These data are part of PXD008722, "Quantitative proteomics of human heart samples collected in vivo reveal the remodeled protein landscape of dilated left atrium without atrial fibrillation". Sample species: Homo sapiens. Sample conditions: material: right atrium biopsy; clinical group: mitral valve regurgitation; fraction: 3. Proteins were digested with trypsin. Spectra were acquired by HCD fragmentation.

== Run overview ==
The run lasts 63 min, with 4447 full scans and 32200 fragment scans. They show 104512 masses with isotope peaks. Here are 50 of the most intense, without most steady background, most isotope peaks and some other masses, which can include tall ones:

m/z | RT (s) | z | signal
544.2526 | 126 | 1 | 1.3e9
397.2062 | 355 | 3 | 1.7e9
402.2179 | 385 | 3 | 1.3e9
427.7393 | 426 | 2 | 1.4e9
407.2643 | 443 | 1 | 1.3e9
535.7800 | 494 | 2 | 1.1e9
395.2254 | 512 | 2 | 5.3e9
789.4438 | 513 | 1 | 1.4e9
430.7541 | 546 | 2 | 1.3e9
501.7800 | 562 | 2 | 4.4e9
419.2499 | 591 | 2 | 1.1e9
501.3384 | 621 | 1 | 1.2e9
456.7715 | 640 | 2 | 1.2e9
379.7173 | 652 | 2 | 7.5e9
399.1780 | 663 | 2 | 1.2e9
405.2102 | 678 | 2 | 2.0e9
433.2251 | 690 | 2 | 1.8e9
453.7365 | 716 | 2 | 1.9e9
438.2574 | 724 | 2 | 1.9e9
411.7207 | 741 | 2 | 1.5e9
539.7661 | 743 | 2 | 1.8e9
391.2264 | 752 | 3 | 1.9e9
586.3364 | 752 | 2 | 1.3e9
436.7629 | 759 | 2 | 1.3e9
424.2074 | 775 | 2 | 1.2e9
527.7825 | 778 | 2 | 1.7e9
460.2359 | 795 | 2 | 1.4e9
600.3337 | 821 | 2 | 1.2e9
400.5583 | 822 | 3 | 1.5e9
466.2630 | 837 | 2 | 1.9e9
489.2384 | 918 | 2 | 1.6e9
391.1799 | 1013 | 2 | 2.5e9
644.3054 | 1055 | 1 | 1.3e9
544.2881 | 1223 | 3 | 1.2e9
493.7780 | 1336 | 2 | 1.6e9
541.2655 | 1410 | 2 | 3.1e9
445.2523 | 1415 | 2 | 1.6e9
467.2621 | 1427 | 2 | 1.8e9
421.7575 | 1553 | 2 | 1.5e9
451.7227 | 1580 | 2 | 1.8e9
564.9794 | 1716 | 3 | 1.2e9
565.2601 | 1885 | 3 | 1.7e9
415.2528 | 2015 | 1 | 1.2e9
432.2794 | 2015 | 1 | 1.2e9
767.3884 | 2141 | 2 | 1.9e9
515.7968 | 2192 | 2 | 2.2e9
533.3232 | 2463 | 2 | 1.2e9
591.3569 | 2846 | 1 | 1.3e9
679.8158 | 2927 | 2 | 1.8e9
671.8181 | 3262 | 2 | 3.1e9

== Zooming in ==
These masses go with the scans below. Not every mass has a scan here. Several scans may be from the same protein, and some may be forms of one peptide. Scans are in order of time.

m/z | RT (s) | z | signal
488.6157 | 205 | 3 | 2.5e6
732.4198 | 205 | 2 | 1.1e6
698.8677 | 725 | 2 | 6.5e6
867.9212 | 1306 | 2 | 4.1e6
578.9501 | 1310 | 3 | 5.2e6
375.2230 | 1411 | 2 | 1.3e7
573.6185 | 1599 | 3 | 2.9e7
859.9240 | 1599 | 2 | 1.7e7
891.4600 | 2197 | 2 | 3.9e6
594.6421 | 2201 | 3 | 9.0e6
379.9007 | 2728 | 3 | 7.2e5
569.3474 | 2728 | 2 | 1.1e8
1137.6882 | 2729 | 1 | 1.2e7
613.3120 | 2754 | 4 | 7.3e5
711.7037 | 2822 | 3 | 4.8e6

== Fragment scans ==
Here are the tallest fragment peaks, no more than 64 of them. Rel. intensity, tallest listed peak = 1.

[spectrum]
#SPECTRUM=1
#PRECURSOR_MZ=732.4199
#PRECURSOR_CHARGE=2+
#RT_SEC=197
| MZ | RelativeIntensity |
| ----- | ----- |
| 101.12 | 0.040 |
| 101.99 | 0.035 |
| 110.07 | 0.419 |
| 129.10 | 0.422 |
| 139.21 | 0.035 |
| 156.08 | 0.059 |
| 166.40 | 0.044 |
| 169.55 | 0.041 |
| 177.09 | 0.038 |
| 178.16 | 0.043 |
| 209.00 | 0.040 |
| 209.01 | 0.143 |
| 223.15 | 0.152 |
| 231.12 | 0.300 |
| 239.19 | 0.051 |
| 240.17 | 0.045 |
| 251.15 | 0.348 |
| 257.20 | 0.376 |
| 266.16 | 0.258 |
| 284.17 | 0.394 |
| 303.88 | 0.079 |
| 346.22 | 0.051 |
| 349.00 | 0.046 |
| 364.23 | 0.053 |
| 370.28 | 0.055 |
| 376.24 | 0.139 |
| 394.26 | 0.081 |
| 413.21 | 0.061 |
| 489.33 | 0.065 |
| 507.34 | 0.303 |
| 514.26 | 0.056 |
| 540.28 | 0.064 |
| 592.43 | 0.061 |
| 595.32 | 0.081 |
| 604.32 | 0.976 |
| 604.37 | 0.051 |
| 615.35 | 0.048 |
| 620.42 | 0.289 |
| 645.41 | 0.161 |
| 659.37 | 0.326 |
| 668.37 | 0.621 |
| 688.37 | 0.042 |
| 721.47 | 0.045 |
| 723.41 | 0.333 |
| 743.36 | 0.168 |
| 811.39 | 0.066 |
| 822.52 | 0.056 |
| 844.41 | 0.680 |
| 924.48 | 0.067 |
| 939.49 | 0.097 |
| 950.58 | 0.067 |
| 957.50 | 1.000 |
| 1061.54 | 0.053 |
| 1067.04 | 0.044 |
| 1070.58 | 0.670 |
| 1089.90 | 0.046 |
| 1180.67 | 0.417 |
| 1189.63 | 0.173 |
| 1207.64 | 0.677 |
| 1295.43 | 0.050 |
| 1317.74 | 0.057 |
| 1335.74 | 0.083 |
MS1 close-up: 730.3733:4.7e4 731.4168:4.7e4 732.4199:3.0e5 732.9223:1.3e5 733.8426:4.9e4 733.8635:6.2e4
Top candidate: KKHLITTQTEHK
Estimated confidence: high
Alternative assignments: none found
Assignments:
957.50 → y8
604.32 → y10++
844.41 → y7
1207.64 → y10
1070.58 → y9
668.37 → y11++
129.10 → y1-H2O
110.07 → Imm-H
1180.67 → b10
284.17 → y2
257.20 → b2
251.15 → HL internal
723.41 → precursor-H2O++
659.37 → b11++
507.34 → b4
620.42 → b5
266.16 → y2-H2O
1189.63 → y10-H2O
743.36 → y6
223.15 → HL-CO internal
376.24 → b3-H2O
939.49 → y8-H2O
1335.74 → y11
595.32 → y10-H2O++
394.26 → b3
950.58 → b8
489.33 → b4-H2O
413.21 → y3
592.43 → a5
1317.74 → b11
514.26 → y4
822.52 → b7
364.23 → HLI internal
239.19 → b2-H2O
240.17 → b2-NH3
721.47 → b6

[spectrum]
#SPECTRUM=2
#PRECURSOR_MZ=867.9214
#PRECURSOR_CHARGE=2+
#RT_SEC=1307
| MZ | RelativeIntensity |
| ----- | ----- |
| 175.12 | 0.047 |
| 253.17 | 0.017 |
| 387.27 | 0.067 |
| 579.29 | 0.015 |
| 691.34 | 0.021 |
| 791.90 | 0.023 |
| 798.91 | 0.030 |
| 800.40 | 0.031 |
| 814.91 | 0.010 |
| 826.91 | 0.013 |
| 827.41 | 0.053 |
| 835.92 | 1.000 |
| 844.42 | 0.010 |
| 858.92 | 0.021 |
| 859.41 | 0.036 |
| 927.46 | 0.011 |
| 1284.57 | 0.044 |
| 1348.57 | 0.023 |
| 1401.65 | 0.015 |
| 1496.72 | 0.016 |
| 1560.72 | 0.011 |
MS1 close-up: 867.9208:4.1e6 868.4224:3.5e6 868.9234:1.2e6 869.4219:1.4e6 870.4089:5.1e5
Top candidate: LRASNAM[Oxidation]MNNNDLVR
Estimated confidence: very low
Alternative assignments: LRASNAMM[Oxidation]NNNDLVR - very low
Localization is not certain.
Assignments, taking the likeliest candidate:
835.92 → precursor-CH4SO++
387.27 → y3
175.12 → y1
1284.57 → b12-CH4SO
859.41 → precursor-NH3++
1348.57 → b12
858.92 → precursor-H2O++
253.17 → b2-NH3
1496.72 → b14-CH4SO
1401.65 → y13-CH4SO
1560.72 → b14
844.42 → y7

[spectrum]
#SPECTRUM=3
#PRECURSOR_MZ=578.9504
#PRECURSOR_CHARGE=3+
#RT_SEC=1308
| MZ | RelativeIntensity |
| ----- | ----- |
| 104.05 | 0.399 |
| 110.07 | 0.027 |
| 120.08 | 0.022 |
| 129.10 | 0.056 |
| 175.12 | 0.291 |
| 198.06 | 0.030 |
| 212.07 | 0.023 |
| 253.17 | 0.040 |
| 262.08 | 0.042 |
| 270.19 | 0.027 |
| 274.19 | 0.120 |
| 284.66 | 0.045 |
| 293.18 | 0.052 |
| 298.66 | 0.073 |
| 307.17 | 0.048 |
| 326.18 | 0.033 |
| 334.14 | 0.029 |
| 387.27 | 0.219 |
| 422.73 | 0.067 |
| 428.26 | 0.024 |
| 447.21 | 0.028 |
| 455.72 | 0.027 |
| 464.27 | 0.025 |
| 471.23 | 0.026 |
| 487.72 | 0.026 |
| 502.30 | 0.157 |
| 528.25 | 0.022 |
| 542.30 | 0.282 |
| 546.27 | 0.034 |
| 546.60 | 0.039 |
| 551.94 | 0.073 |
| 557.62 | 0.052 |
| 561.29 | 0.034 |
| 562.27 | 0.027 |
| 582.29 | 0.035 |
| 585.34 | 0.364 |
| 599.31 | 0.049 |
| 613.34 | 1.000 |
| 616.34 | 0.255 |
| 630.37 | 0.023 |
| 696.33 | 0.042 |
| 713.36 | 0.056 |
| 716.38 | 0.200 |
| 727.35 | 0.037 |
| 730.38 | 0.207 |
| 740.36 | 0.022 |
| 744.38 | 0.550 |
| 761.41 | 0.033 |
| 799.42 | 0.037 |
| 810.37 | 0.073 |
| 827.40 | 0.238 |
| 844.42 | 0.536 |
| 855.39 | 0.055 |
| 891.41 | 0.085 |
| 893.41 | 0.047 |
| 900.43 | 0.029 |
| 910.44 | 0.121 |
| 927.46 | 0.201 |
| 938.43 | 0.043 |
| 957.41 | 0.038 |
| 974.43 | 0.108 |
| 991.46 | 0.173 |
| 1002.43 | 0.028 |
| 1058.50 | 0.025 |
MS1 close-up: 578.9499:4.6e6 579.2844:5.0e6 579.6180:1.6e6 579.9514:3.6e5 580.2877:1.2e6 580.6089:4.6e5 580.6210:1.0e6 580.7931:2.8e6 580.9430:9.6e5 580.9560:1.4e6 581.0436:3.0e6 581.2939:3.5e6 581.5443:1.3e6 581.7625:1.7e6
Top candidate: LRASNAMM[Oxidation]NNNDLVR
Estimated confidence: high
Alternative assignments: none found
Assignments:
613.34 → b6
744.38 → b7
844.42 → y7
104.05 → Imm-M
585.34 → a6
175.12 → y1
542.30 → b5
616.34 → y5
827.40 → y7-NH3
387.27 → y3
730.38 → y6
927.46 → y8-CH4SO
716.38 → a7
991.46 → y8
502.30 → y4
274.19 → y2
974.43 → y8-NH3
891.41 → b8
298.66 → b6-NH3++
713.36 → y6-NH3
557.62 → precursor-CH4SO+++
599.31 → y5-NH3
307.17 → b6++
262.08 → M[Oxidation]N internal
253.17 → b2-NH3
727.35 → b7-NH3
270.19 → b2
487.72 → y8-NH3++
1058.50 → y9-CH4SO
428.26 → b4

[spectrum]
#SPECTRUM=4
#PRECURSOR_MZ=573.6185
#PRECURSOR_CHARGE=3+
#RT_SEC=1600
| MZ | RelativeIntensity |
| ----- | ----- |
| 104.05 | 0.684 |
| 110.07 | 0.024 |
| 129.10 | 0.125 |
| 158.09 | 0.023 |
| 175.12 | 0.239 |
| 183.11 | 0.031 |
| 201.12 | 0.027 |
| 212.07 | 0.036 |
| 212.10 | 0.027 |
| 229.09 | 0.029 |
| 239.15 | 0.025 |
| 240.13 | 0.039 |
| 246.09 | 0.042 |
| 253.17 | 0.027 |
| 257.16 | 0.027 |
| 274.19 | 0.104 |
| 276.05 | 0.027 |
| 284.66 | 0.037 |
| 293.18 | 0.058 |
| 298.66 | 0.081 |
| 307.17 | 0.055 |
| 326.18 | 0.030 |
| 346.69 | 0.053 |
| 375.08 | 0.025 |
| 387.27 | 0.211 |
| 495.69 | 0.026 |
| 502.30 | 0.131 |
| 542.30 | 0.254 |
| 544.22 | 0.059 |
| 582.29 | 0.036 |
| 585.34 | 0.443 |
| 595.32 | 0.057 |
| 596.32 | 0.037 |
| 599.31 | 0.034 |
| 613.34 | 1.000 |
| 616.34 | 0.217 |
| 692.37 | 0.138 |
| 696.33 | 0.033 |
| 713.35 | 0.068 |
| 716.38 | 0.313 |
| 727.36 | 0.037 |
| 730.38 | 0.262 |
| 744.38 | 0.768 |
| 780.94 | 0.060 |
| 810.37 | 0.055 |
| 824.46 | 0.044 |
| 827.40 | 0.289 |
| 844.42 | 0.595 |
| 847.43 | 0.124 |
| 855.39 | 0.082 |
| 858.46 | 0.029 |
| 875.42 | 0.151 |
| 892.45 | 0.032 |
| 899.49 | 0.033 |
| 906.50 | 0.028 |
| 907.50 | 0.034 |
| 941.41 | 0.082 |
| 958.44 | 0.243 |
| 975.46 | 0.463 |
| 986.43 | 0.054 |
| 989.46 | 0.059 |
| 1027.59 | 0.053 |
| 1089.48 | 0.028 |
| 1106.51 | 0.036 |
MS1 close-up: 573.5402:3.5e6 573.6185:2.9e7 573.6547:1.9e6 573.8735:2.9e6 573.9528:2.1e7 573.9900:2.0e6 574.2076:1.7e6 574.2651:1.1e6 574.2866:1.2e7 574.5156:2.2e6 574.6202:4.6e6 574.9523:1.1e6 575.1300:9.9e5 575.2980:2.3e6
Relative to scan 3, the neutral mass is about 16.00 Da lighter. The peaks in common include scan 3's b7, y1, y2, y3, y4, y5, y6 and y7. Shifted by that mass: that scan's b8 to 875.42, y8 to 975.46.
Top candidate: LRASNAMMNNNDLVR
Estimated confidence: high
Alternative assignments: none found
Assignments:
613.34 → b6
744.38 → b7
104.05 → Imm-M
844.42 → y7
975.46 → y8
585.34 → a6
716.38 → a7
827.40 → y7-NH3
730.38 → y6
542.30 → b5
958.44 → y8-NH3
175.12 → y1
616.34 → y5
387.27 → y3
875.42 → b8
502.30 → y4
847.43 → a8
274.19 → y2
298.66 → b6-NH3++
713.35 → y6-NH3
989.46 → b9
307.17 → b6++
246.09 → MN internal
727.36 → b7-NH3
596.32 → b6-NH3
1106.51 → y9
599.31 → y5-NH3
229.09 → NN internal
1089.48 → y9-NH3
257.16 → y2-NH3
253.17 → b2-NH3
158.09 → y1-NH3

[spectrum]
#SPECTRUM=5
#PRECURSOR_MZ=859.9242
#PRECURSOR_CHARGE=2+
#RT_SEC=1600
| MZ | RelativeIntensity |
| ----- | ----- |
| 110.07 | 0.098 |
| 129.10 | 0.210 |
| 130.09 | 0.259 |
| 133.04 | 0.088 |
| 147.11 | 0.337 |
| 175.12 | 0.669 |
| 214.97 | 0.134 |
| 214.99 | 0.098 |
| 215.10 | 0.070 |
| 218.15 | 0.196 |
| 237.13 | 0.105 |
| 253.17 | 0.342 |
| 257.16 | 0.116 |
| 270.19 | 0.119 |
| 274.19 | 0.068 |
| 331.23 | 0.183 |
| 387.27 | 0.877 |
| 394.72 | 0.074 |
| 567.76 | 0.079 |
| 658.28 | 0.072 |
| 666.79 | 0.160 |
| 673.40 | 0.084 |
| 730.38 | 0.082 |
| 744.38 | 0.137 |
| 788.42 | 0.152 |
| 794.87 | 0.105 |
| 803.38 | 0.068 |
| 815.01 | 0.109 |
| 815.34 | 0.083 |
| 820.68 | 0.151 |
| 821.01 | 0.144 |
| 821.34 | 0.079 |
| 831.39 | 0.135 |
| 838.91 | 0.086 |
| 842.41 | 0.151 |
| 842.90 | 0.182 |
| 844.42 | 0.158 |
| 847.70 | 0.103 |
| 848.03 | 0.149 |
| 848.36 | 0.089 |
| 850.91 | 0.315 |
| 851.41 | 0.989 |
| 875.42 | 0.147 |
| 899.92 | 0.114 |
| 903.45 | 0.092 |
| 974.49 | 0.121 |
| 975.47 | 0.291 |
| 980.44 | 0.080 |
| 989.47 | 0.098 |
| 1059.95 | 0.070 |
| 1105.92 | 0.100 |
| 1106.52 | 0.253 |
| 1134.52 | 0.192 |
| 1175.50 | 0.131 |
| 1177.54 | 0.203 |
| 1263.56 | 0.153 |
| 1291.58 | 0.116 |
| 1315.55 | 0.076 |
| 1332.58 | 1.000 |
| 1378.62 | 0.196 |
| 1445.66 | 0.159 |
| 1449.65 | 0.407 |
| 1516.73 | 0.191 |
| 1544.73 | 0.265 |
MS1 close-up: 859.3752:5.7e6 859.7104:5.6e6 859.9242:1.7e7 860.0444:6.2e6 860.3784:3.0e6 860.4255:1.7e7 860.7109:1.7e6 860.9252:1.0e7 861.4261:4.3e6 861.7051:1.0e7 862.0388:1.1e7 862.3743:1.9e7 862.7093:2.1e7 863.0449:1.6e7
The same neutral mass as scan 4, at another charge and at about the same time. Recurring here: that scan's b8, b9, y1, y2, y3, y6, y7 and y8.
Top candidate: LRASNAMMNNNDLVR
Estimated confidence: high
Alternative assignments: none found
Assignments:
1332.58 → b12
851.41 → precursor-NH3++
387.27 → y3
175.12 → y1
1449.65 → y13
253.17 → b2-NH3
850.91 → precursor-H2O++
975.47 → y8
1544.73 → b14
1177.54 → y10
1378.62 → y12
1516.73 → a14
666.79 → b12++
1445.66 → b13
844.42 → y7
875.42 → b8
744.38 → b7
270.19 → b2
257.16 → y2-NH3
1291.58 → y11
794.87 → y14-NH3++
989.47 → b9
730.38 → y6
1315.55 → b12-NH3
658.28 → b12-NH3++
803.38 → y14++
274.19 → y2

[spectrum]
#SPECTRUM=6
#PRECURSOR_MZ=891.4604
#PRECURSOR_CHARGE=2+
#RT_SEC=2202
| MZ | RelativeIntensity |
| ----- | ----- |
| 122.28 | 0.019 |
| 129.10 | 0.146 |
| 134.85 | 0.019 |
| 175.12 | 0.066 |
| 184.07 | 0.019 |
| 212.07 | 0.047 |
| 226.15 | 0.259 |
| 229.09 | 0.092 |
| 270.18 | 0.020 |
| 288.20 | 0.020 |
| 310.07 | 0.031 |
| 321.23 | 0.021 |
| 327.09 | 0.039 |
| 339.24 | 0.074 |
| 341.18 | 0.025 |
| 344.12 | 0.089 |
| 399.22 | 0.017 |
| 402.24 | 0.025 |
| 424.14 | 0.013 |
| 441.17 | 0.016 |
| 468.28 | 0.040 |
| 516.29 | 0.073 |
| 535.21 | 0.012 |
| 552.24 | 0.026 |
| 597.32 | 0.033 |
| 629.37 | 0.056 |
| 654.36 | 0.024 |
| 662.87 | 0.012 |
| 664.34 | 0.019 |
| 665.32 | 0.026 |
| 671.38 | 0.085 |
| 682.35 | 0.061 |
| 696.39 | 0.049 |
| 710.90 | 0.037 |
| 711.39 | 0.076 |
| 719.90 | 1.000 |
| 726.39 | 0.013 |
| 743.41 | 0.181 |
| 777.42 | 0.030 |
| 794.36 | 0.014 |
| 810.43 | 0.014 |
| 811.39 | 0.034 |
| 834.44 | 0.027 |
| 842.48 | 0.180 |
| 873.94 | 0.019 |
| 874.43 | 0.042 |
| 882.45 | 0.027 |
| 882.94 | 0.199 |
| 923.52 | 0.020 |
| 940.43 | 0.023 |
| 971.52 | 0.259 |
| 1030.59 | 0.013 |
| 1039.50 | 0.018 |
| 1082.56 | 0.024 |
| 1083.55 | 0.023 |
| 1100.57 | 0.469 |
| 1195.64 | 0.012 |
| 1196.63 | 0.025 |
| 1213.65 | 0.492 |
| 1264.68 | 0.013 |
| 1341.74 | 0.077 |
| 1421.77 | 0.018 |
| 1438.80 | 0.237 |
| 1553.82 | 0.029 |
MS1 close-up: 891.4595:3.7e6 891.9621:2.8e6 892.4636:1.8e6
Top candidate: NNDPKLEEVNLNNIR
Estimated confidence: high
Alternative assignments: none found
Assignments:
719.90 → y12++
1213.65 → y10
1100.57 → y9
226.15 → PK internal
971.52 → y8
1438.80 → y12
882.94 → precursor-NH3++
743.41 → y6
842.48 → y7
229.09 → b2
344.12 → b3
671.38 → y11++
1341.74 → y11
711.39 → y12-NH3++
339.24 → PKL internal
516.29 → y4
175.12 → y1
682.35 → b6
629.37 → y5
696.39 → PKLEEV internal
212.07 → b2-NH3
468.28 → PKLE internal
327.09 → b3-NH3
710.90 → y12-H2O++
811.39 → b7
597.32 → PKLEE internal
777.42 → y13++
1553.82 → y13
834.44 → y14++
882.45 → precursor-H2O++
665.32 → b6-NH3
552.24 → b5-NH3
1196.63 → y10-NH3
341.18 → DPK internal
402.24 → y3
1082.56 → y9-H2O
654.36 → a6
940.43 → b8
1083.55 → y9-NH3
288.20 → y2
664.34 → b6-H2O
1039.50 → b9
1421.77 → y12-NH3
441.17 → b4
794.36 → b7-NH3
726.39 → y6-NH3
424.14 → b4-NH3
1195.64 → y10-H2O
662.87 → y11-NH3++

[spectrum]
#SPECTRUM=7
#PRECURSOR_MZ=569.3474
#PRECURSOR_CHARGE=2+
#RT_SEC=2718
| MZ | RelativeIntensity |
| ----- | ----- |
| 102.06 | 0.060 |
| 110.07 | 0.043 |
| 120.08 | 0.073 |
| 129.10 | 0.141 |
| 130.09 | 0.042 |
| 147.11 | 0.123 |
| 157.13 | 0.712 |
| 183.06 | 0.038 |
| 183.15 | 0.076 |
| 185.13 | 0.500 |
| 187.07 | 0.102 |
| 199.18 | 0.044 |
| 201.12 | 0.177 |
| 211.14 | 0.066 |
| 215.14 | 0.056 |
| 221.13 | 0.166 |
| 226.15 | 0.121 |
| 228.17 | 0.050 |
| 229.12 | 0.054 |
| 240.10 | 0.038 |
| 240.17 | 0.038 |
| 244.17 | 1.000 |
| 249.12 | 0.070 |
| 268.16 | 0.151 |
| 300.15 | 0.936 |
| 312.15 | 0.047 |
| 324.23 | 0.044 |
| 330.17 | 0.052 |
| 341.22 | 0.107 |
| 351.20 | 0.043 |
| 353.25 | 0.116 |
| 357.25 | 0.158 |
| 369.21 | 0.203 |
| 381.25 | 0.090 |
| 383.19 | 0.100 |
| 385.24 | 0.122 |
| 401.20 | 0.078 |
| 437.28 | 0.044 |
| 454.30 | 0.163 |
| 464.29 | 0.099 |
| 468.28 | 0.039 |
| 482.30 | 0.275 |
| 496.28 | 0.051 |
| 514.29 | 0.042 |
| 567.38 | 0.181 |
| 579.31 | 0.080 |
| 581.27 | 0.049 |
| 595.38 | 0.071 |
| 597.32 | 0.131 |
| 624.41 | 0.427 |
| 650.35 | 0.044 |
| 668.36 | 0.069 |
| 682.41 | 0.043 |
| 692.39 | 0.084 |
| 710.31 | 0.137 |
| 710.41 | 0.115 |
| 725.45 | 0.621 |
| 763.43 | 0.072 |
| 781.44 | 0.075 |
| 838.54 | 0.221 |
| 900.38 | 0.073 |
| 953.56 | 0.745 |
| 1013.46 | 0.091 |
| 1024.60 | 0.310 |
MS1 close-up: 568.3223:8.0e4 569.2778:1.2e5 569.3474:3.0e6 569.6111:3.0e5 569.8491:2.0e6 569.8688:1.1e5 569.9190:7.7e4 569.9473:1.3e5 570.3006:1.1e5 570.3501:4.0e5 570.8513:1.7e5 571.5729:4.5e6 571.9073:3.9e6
Top candidate: LADLTGPIIPK
Estimated confidence: high
Alternative assignments: none found
Assignments:
244.17 → y2
300.15 → b3
953.56 → y9
157.13 → a2
725.45 → y7
185.13 → b2
624.41 → y6
1024.60 → y10
838.54 → y8
369.21 → LTGP internal
567.38 → y5
201.12 → DL-CO internal
357.25 → y3
268.16 → GPI internal
129.10 → y1-H2O
147.11 → y1
226.15 → y2-H2O
187.07 → AD internal
381.25 → GPII internal
401.20 → ADLT internal
183.15 → PI-CO internal
781.44 → b8
763.43 → b8-H2O
668.36 → b7
211.14 → PI internal
215.14 → LT internal
229.12 → DL internal
330.17 → DLT internal
496.28 → b5-H2O
312.15 → DLT-H2O internal
650.35 → b7-H2O
324.23 → PII internal
514.29 → b5
130.09 → y1-NH3
468.28 → y9-H2O++

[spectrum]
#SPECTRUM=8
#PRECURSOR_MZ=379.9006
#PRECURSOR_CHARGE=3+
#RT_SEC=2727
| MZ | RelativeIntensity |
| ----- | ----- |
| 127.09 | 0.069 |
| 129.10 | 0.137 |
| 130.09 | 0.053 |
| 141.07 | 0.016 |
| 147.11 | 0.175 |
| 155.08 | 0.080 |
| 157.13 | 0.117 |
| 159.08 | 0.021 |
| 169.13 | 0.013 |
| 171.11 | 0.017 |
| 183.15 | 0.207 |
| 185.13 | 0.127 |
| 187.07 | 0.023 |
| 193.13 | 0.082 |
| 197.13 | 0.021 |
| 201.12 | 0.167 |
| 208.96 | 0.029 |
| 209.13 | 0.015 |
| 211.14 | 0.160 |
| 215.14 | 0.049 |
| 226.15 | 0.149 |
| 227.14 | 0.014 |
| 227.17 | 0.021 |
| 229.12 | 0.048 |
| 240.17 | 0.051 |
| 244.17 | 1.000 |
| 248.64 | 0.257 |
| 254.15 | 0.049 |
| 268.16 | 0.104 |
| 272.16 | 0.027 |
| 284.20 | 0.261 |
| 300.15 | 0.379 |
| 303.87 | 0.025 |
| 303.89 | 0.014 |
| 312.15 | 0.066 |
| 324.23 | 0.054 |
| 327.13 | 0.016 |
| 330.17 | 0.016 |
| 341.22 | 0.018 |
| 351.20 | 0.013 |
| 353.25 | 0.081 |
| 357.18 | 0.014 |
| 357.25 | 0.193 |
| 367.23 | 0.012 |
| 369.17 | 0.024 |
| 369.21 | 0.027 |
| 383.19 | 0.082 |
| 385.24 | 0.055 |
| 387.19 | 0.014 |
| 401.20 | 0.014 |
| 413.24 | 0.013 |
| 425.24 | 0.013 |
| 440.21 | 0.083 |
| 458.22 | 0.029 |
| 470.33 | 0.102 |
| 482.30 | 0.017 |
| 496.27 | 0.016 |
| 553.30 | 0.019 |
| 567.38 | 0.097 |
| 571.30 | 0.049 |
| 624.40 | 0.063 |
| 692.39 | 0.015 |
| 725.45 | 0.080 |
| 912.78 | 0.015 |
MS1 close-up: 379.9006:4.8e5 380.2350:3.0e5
The same neutral mass as scan 7, in a different charge state and at about the same time. Shared peaks include that scan's b2, b3, y1, y2, y3, y5, y6 and y7.
Top candidate: LADLTGPIIPK
Estimated confidence: high
Alternative assignments: none found
Assignments:
244.17 → y2
300.15 → b3
284.20 → y5++
183.15 → PI-CO internal
357.25 → y3
147.11 → y1
201.12 → DL-CO internal
211.14 → PI internal
226.15 → y2-H2O
129.10 → y1-H2O
185.13 → b2
157.13 → a2
268.16 → GPI internal
470.33 → y4
567.38 → y5
155.08 → GP internal
725.45 → y7
127.09 → GP-CO internal
312.15 → DLT-H2O internal
624.40 → y6
385.24 → a4
324.23 → PII internal
130.09 → y1-NH3
571.30 → b6
215.14 → LT internal
229.12 → DL internal
272.16 → a3
369.21 → LTGP internal
187.07 → AD internal
197.13 → LT-H2O internal
159.08 → TG internal
227.17 → II internal
553.30 → b6-H2O
141.07 → TG-H2O internal
330.17 → DLT internal
496.27 → b5-H2O
227.14 → y2-NH3
387.19 → DLTG internal
401.20 → ADLT internal
413.24 → b4

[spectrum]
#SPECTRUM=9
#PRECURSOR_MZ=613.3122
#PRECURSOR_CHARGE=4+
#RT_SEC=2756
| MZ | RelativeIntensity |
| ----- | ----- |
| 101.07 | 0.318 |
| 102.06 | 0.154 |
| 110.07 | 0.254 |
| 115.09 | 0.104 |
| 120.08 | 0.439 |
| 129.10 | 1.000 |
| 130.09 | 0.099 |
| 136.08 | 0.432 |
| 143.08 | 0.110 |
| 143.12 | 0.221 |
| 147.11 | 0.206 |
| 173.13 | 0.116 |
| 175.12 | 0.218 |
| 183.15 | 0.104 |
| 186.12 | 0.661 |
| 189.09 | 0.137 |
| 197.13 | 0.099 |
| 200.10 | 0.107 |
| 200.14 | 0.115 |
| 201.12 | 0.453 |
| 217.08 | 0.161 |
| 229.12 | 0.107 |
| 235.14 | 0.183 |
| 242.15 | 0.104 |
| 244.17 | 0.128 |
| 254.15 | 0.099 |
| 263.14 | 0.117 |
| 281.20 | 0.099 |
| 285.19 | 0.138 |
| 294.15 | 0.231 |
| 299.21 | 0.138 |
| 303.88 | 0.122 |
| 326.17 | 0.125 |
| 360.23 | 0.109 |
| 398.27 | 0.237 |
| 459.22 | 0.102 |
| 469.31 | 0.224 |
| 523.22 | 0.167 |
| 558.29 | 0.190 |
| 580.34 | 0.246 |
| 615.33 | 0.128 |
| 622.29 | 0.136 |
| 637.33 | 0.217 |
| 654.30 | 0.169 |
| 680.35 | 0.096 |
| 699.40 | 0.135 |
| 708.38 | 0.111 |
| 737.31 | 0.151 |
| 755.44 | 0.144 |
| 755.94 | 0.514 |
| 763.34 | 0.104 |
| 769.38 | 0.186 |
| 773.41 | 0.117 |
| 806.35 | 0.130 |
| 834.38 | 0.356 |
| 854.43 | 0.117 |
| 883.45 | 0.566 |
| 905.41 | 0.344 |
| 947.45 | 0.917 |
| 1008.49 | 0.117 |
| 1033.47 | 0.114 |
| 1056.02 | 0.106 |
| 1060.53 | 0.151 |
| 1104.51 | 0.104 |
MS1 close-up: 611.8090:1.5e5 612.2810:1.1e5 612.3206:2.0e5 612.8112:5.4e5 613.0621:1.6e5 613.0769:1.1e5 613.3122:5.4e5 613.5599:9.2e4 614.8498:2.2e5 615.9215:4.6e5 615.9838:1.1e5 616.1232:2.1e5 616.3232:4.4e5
Top candidate: VYFHTDAAQAVGKIPLDVNDM[Oxidation]K as its M+2 isotope
Estimated confidence: high
Alternative assignments: none found
Assignments:
129.10 → y1-H2O
947.45 → y8
883.45 → y8-CH4SO
120.08 → Imm-F
136.08 → Imm-Y
834.38 → b7
905.41 → b8
101.07 → Imm-Q
110.07 → Imm-H
398.27 → VGKI internal
294.15 → y2
147.11 → y1
235.14 → a2
654.30 → PLDVND internal
523.22 → y4
1060.53 → y9
737.31 → y6
285.19 → VGK internal
299.21 → GKI internal
622.29 → y5
326.17 → PLD internal
263.14 → b2
1033.47 → b9
708.38 → y13++
1104.51 → b10
763.34 → b6
459.22 → y4-CH4SO
130.09 → y1-NH3

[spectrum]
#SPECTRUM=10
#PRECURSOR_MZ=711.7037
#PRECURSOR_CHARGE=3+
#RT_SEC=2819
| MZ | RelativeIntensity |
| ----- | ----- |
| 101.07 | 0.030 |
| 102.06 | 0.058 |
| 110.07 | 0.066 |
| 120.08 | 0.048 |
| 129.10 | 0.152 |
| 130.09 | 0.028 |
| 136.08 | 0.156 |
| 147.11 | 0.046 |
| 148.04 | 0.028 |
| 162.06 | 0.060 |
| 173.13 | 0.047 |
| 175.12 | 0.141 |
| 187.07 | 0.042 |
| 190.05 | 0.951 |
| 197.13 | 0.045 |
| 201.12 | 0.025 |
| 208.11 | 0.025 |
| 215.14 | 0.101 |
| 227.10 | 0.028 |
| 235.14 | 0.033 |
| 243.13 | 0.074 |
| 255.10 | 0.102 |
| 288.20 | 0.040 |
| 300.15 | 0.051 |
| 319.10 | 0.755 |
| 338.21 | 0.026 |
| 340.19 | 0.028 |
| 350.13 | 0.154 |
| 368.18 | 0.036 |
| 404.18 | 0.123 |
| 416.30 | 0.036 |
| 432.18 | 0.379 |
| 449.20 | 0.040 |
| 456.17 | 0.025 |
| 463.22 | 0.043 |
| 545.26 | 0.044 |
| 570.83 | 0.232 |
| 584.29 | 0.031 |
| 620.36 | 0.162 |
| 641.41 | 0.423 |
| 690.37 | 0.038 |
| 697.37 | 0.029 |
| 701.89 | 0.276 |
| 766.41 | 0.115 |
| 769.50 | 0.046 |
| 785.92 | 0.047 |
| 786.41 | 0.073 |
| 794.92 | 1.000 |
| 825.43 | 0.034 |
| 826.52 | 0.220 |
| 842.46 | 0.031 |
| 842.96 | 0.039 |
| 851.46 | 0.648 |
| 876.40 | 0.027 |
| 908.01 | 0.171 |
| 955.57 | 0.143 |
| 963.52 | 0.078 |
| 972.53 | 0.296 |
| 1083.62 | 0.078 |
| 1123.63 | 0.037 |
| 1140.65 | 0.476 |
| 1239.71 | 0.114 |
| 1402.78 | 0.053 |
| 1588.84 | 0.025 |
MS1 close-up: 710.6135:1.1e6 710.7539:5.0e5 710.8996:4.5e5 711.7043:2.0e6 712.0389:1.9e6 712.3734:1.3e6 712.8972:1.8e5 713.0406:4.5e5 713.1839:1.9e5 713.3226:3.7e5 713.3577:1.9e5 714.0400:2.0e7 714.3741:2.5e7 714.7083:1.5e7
Top candidate: [Acetyl]-M[Oxidation]ELLGEYVGQEGKPQKLR
Estimated confidence: high
Alternative assignments: none found
Assignments:
794.92 → y14++
190.05 → b1
319.10 → b2
851.46 → y15++
1140.65 → y10
641.41 → y5
432.18 → b3
972.53 → y17++
701.89 → y12++
570.83 → y10++
826.52 → y7
908.01 → y16++
620.36 → y11++
136.08 → Imm-Y
350.13 → GEY internal
955.57 → y8
175.12 → y1
404.18 → a3
766.41 → y13++
1239.71 → y11
255.10 → b2-CH4SO
215.14 → EL-CO internal
963.52 → y17-H2O++
1083.62 → y9
243.13 → EL internal
786.41 → y14-NH3++
162.06 → a1
102.06 → Imm-E
1402.78 → y12
300.15 → LGE internal
785.92 → y14-H2O++
769.50 → y6
545.26 → b4
463.22 → LGEY internal
187.07 → GE internal
288.20 → y2
449.20 → GEYV internal
842.96 → y15-NH3++
690.37 → precursor-CH4SO+++
1123.63 → y10-NH3
368.18 → b3-CH4SO
416.30 → y3
842.46 → y15-H2O++
101.07 → Imm-Q
1588.84 → y14

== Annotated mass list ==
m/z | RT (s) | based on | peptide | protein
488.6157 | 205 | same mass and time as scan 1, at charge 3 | KKHLITTQTEHK | NFS1
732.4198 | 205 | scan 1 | KKHLITTQTEHK | NFS1
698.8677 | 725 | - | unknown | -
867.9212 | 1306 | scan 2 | LRASNAM[Oxidation]MNNNDLVR (only a guess) | TMOD1, if the peptide is right
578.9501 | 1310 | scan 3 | LRASNAMM[Oxidation]NNNDLVR | TMOD1
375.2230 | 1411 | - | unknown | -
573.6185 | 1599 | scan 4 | LRASNAMMNNNDLVR | TMOD1
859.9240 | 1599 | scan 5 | LRASNAMMNNNDLVR | TMOD1
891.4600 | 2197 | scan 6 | NNDPKLEEVNLNNIR | TMOD1
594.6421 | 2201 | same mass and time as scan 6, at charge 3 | NNDPKLEEVNLNNIR | TMOD1
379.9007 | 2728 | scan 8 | LADLTGPIIPK | TMOD1
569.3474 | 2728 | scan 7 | LADLTGPIIPK | TMOD1
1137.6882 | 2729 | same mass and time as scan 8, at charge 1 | LADLTGPIIPK | TMOD1
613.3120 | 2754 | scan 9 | VYFHTDAAQAVGKIPLDVNDM[Oxidation]K as its M+2 isotope | NFS1
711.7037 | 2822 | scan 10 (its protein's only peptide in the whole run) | [Acetyl]-M[Oxidation]ELLGEYVGQEGKPQKLR | GON7 (rests on one peptide)

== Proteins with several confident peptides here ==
- Scans 1 and 9: 2 peptides of Cysteine desulfurase (NFS1, Q9Y697). These scans cover residues 146-157 and 227-248 of its 457 residues.
- Scans 3, 4, 5, 6, 7 and 8: 3 peptides of Tropomodulin-1 (TMOD1, P28289). These scans cover residues 192-206, 326-340 and 344-354 of its 359 residues. Scan 2 may belong here too.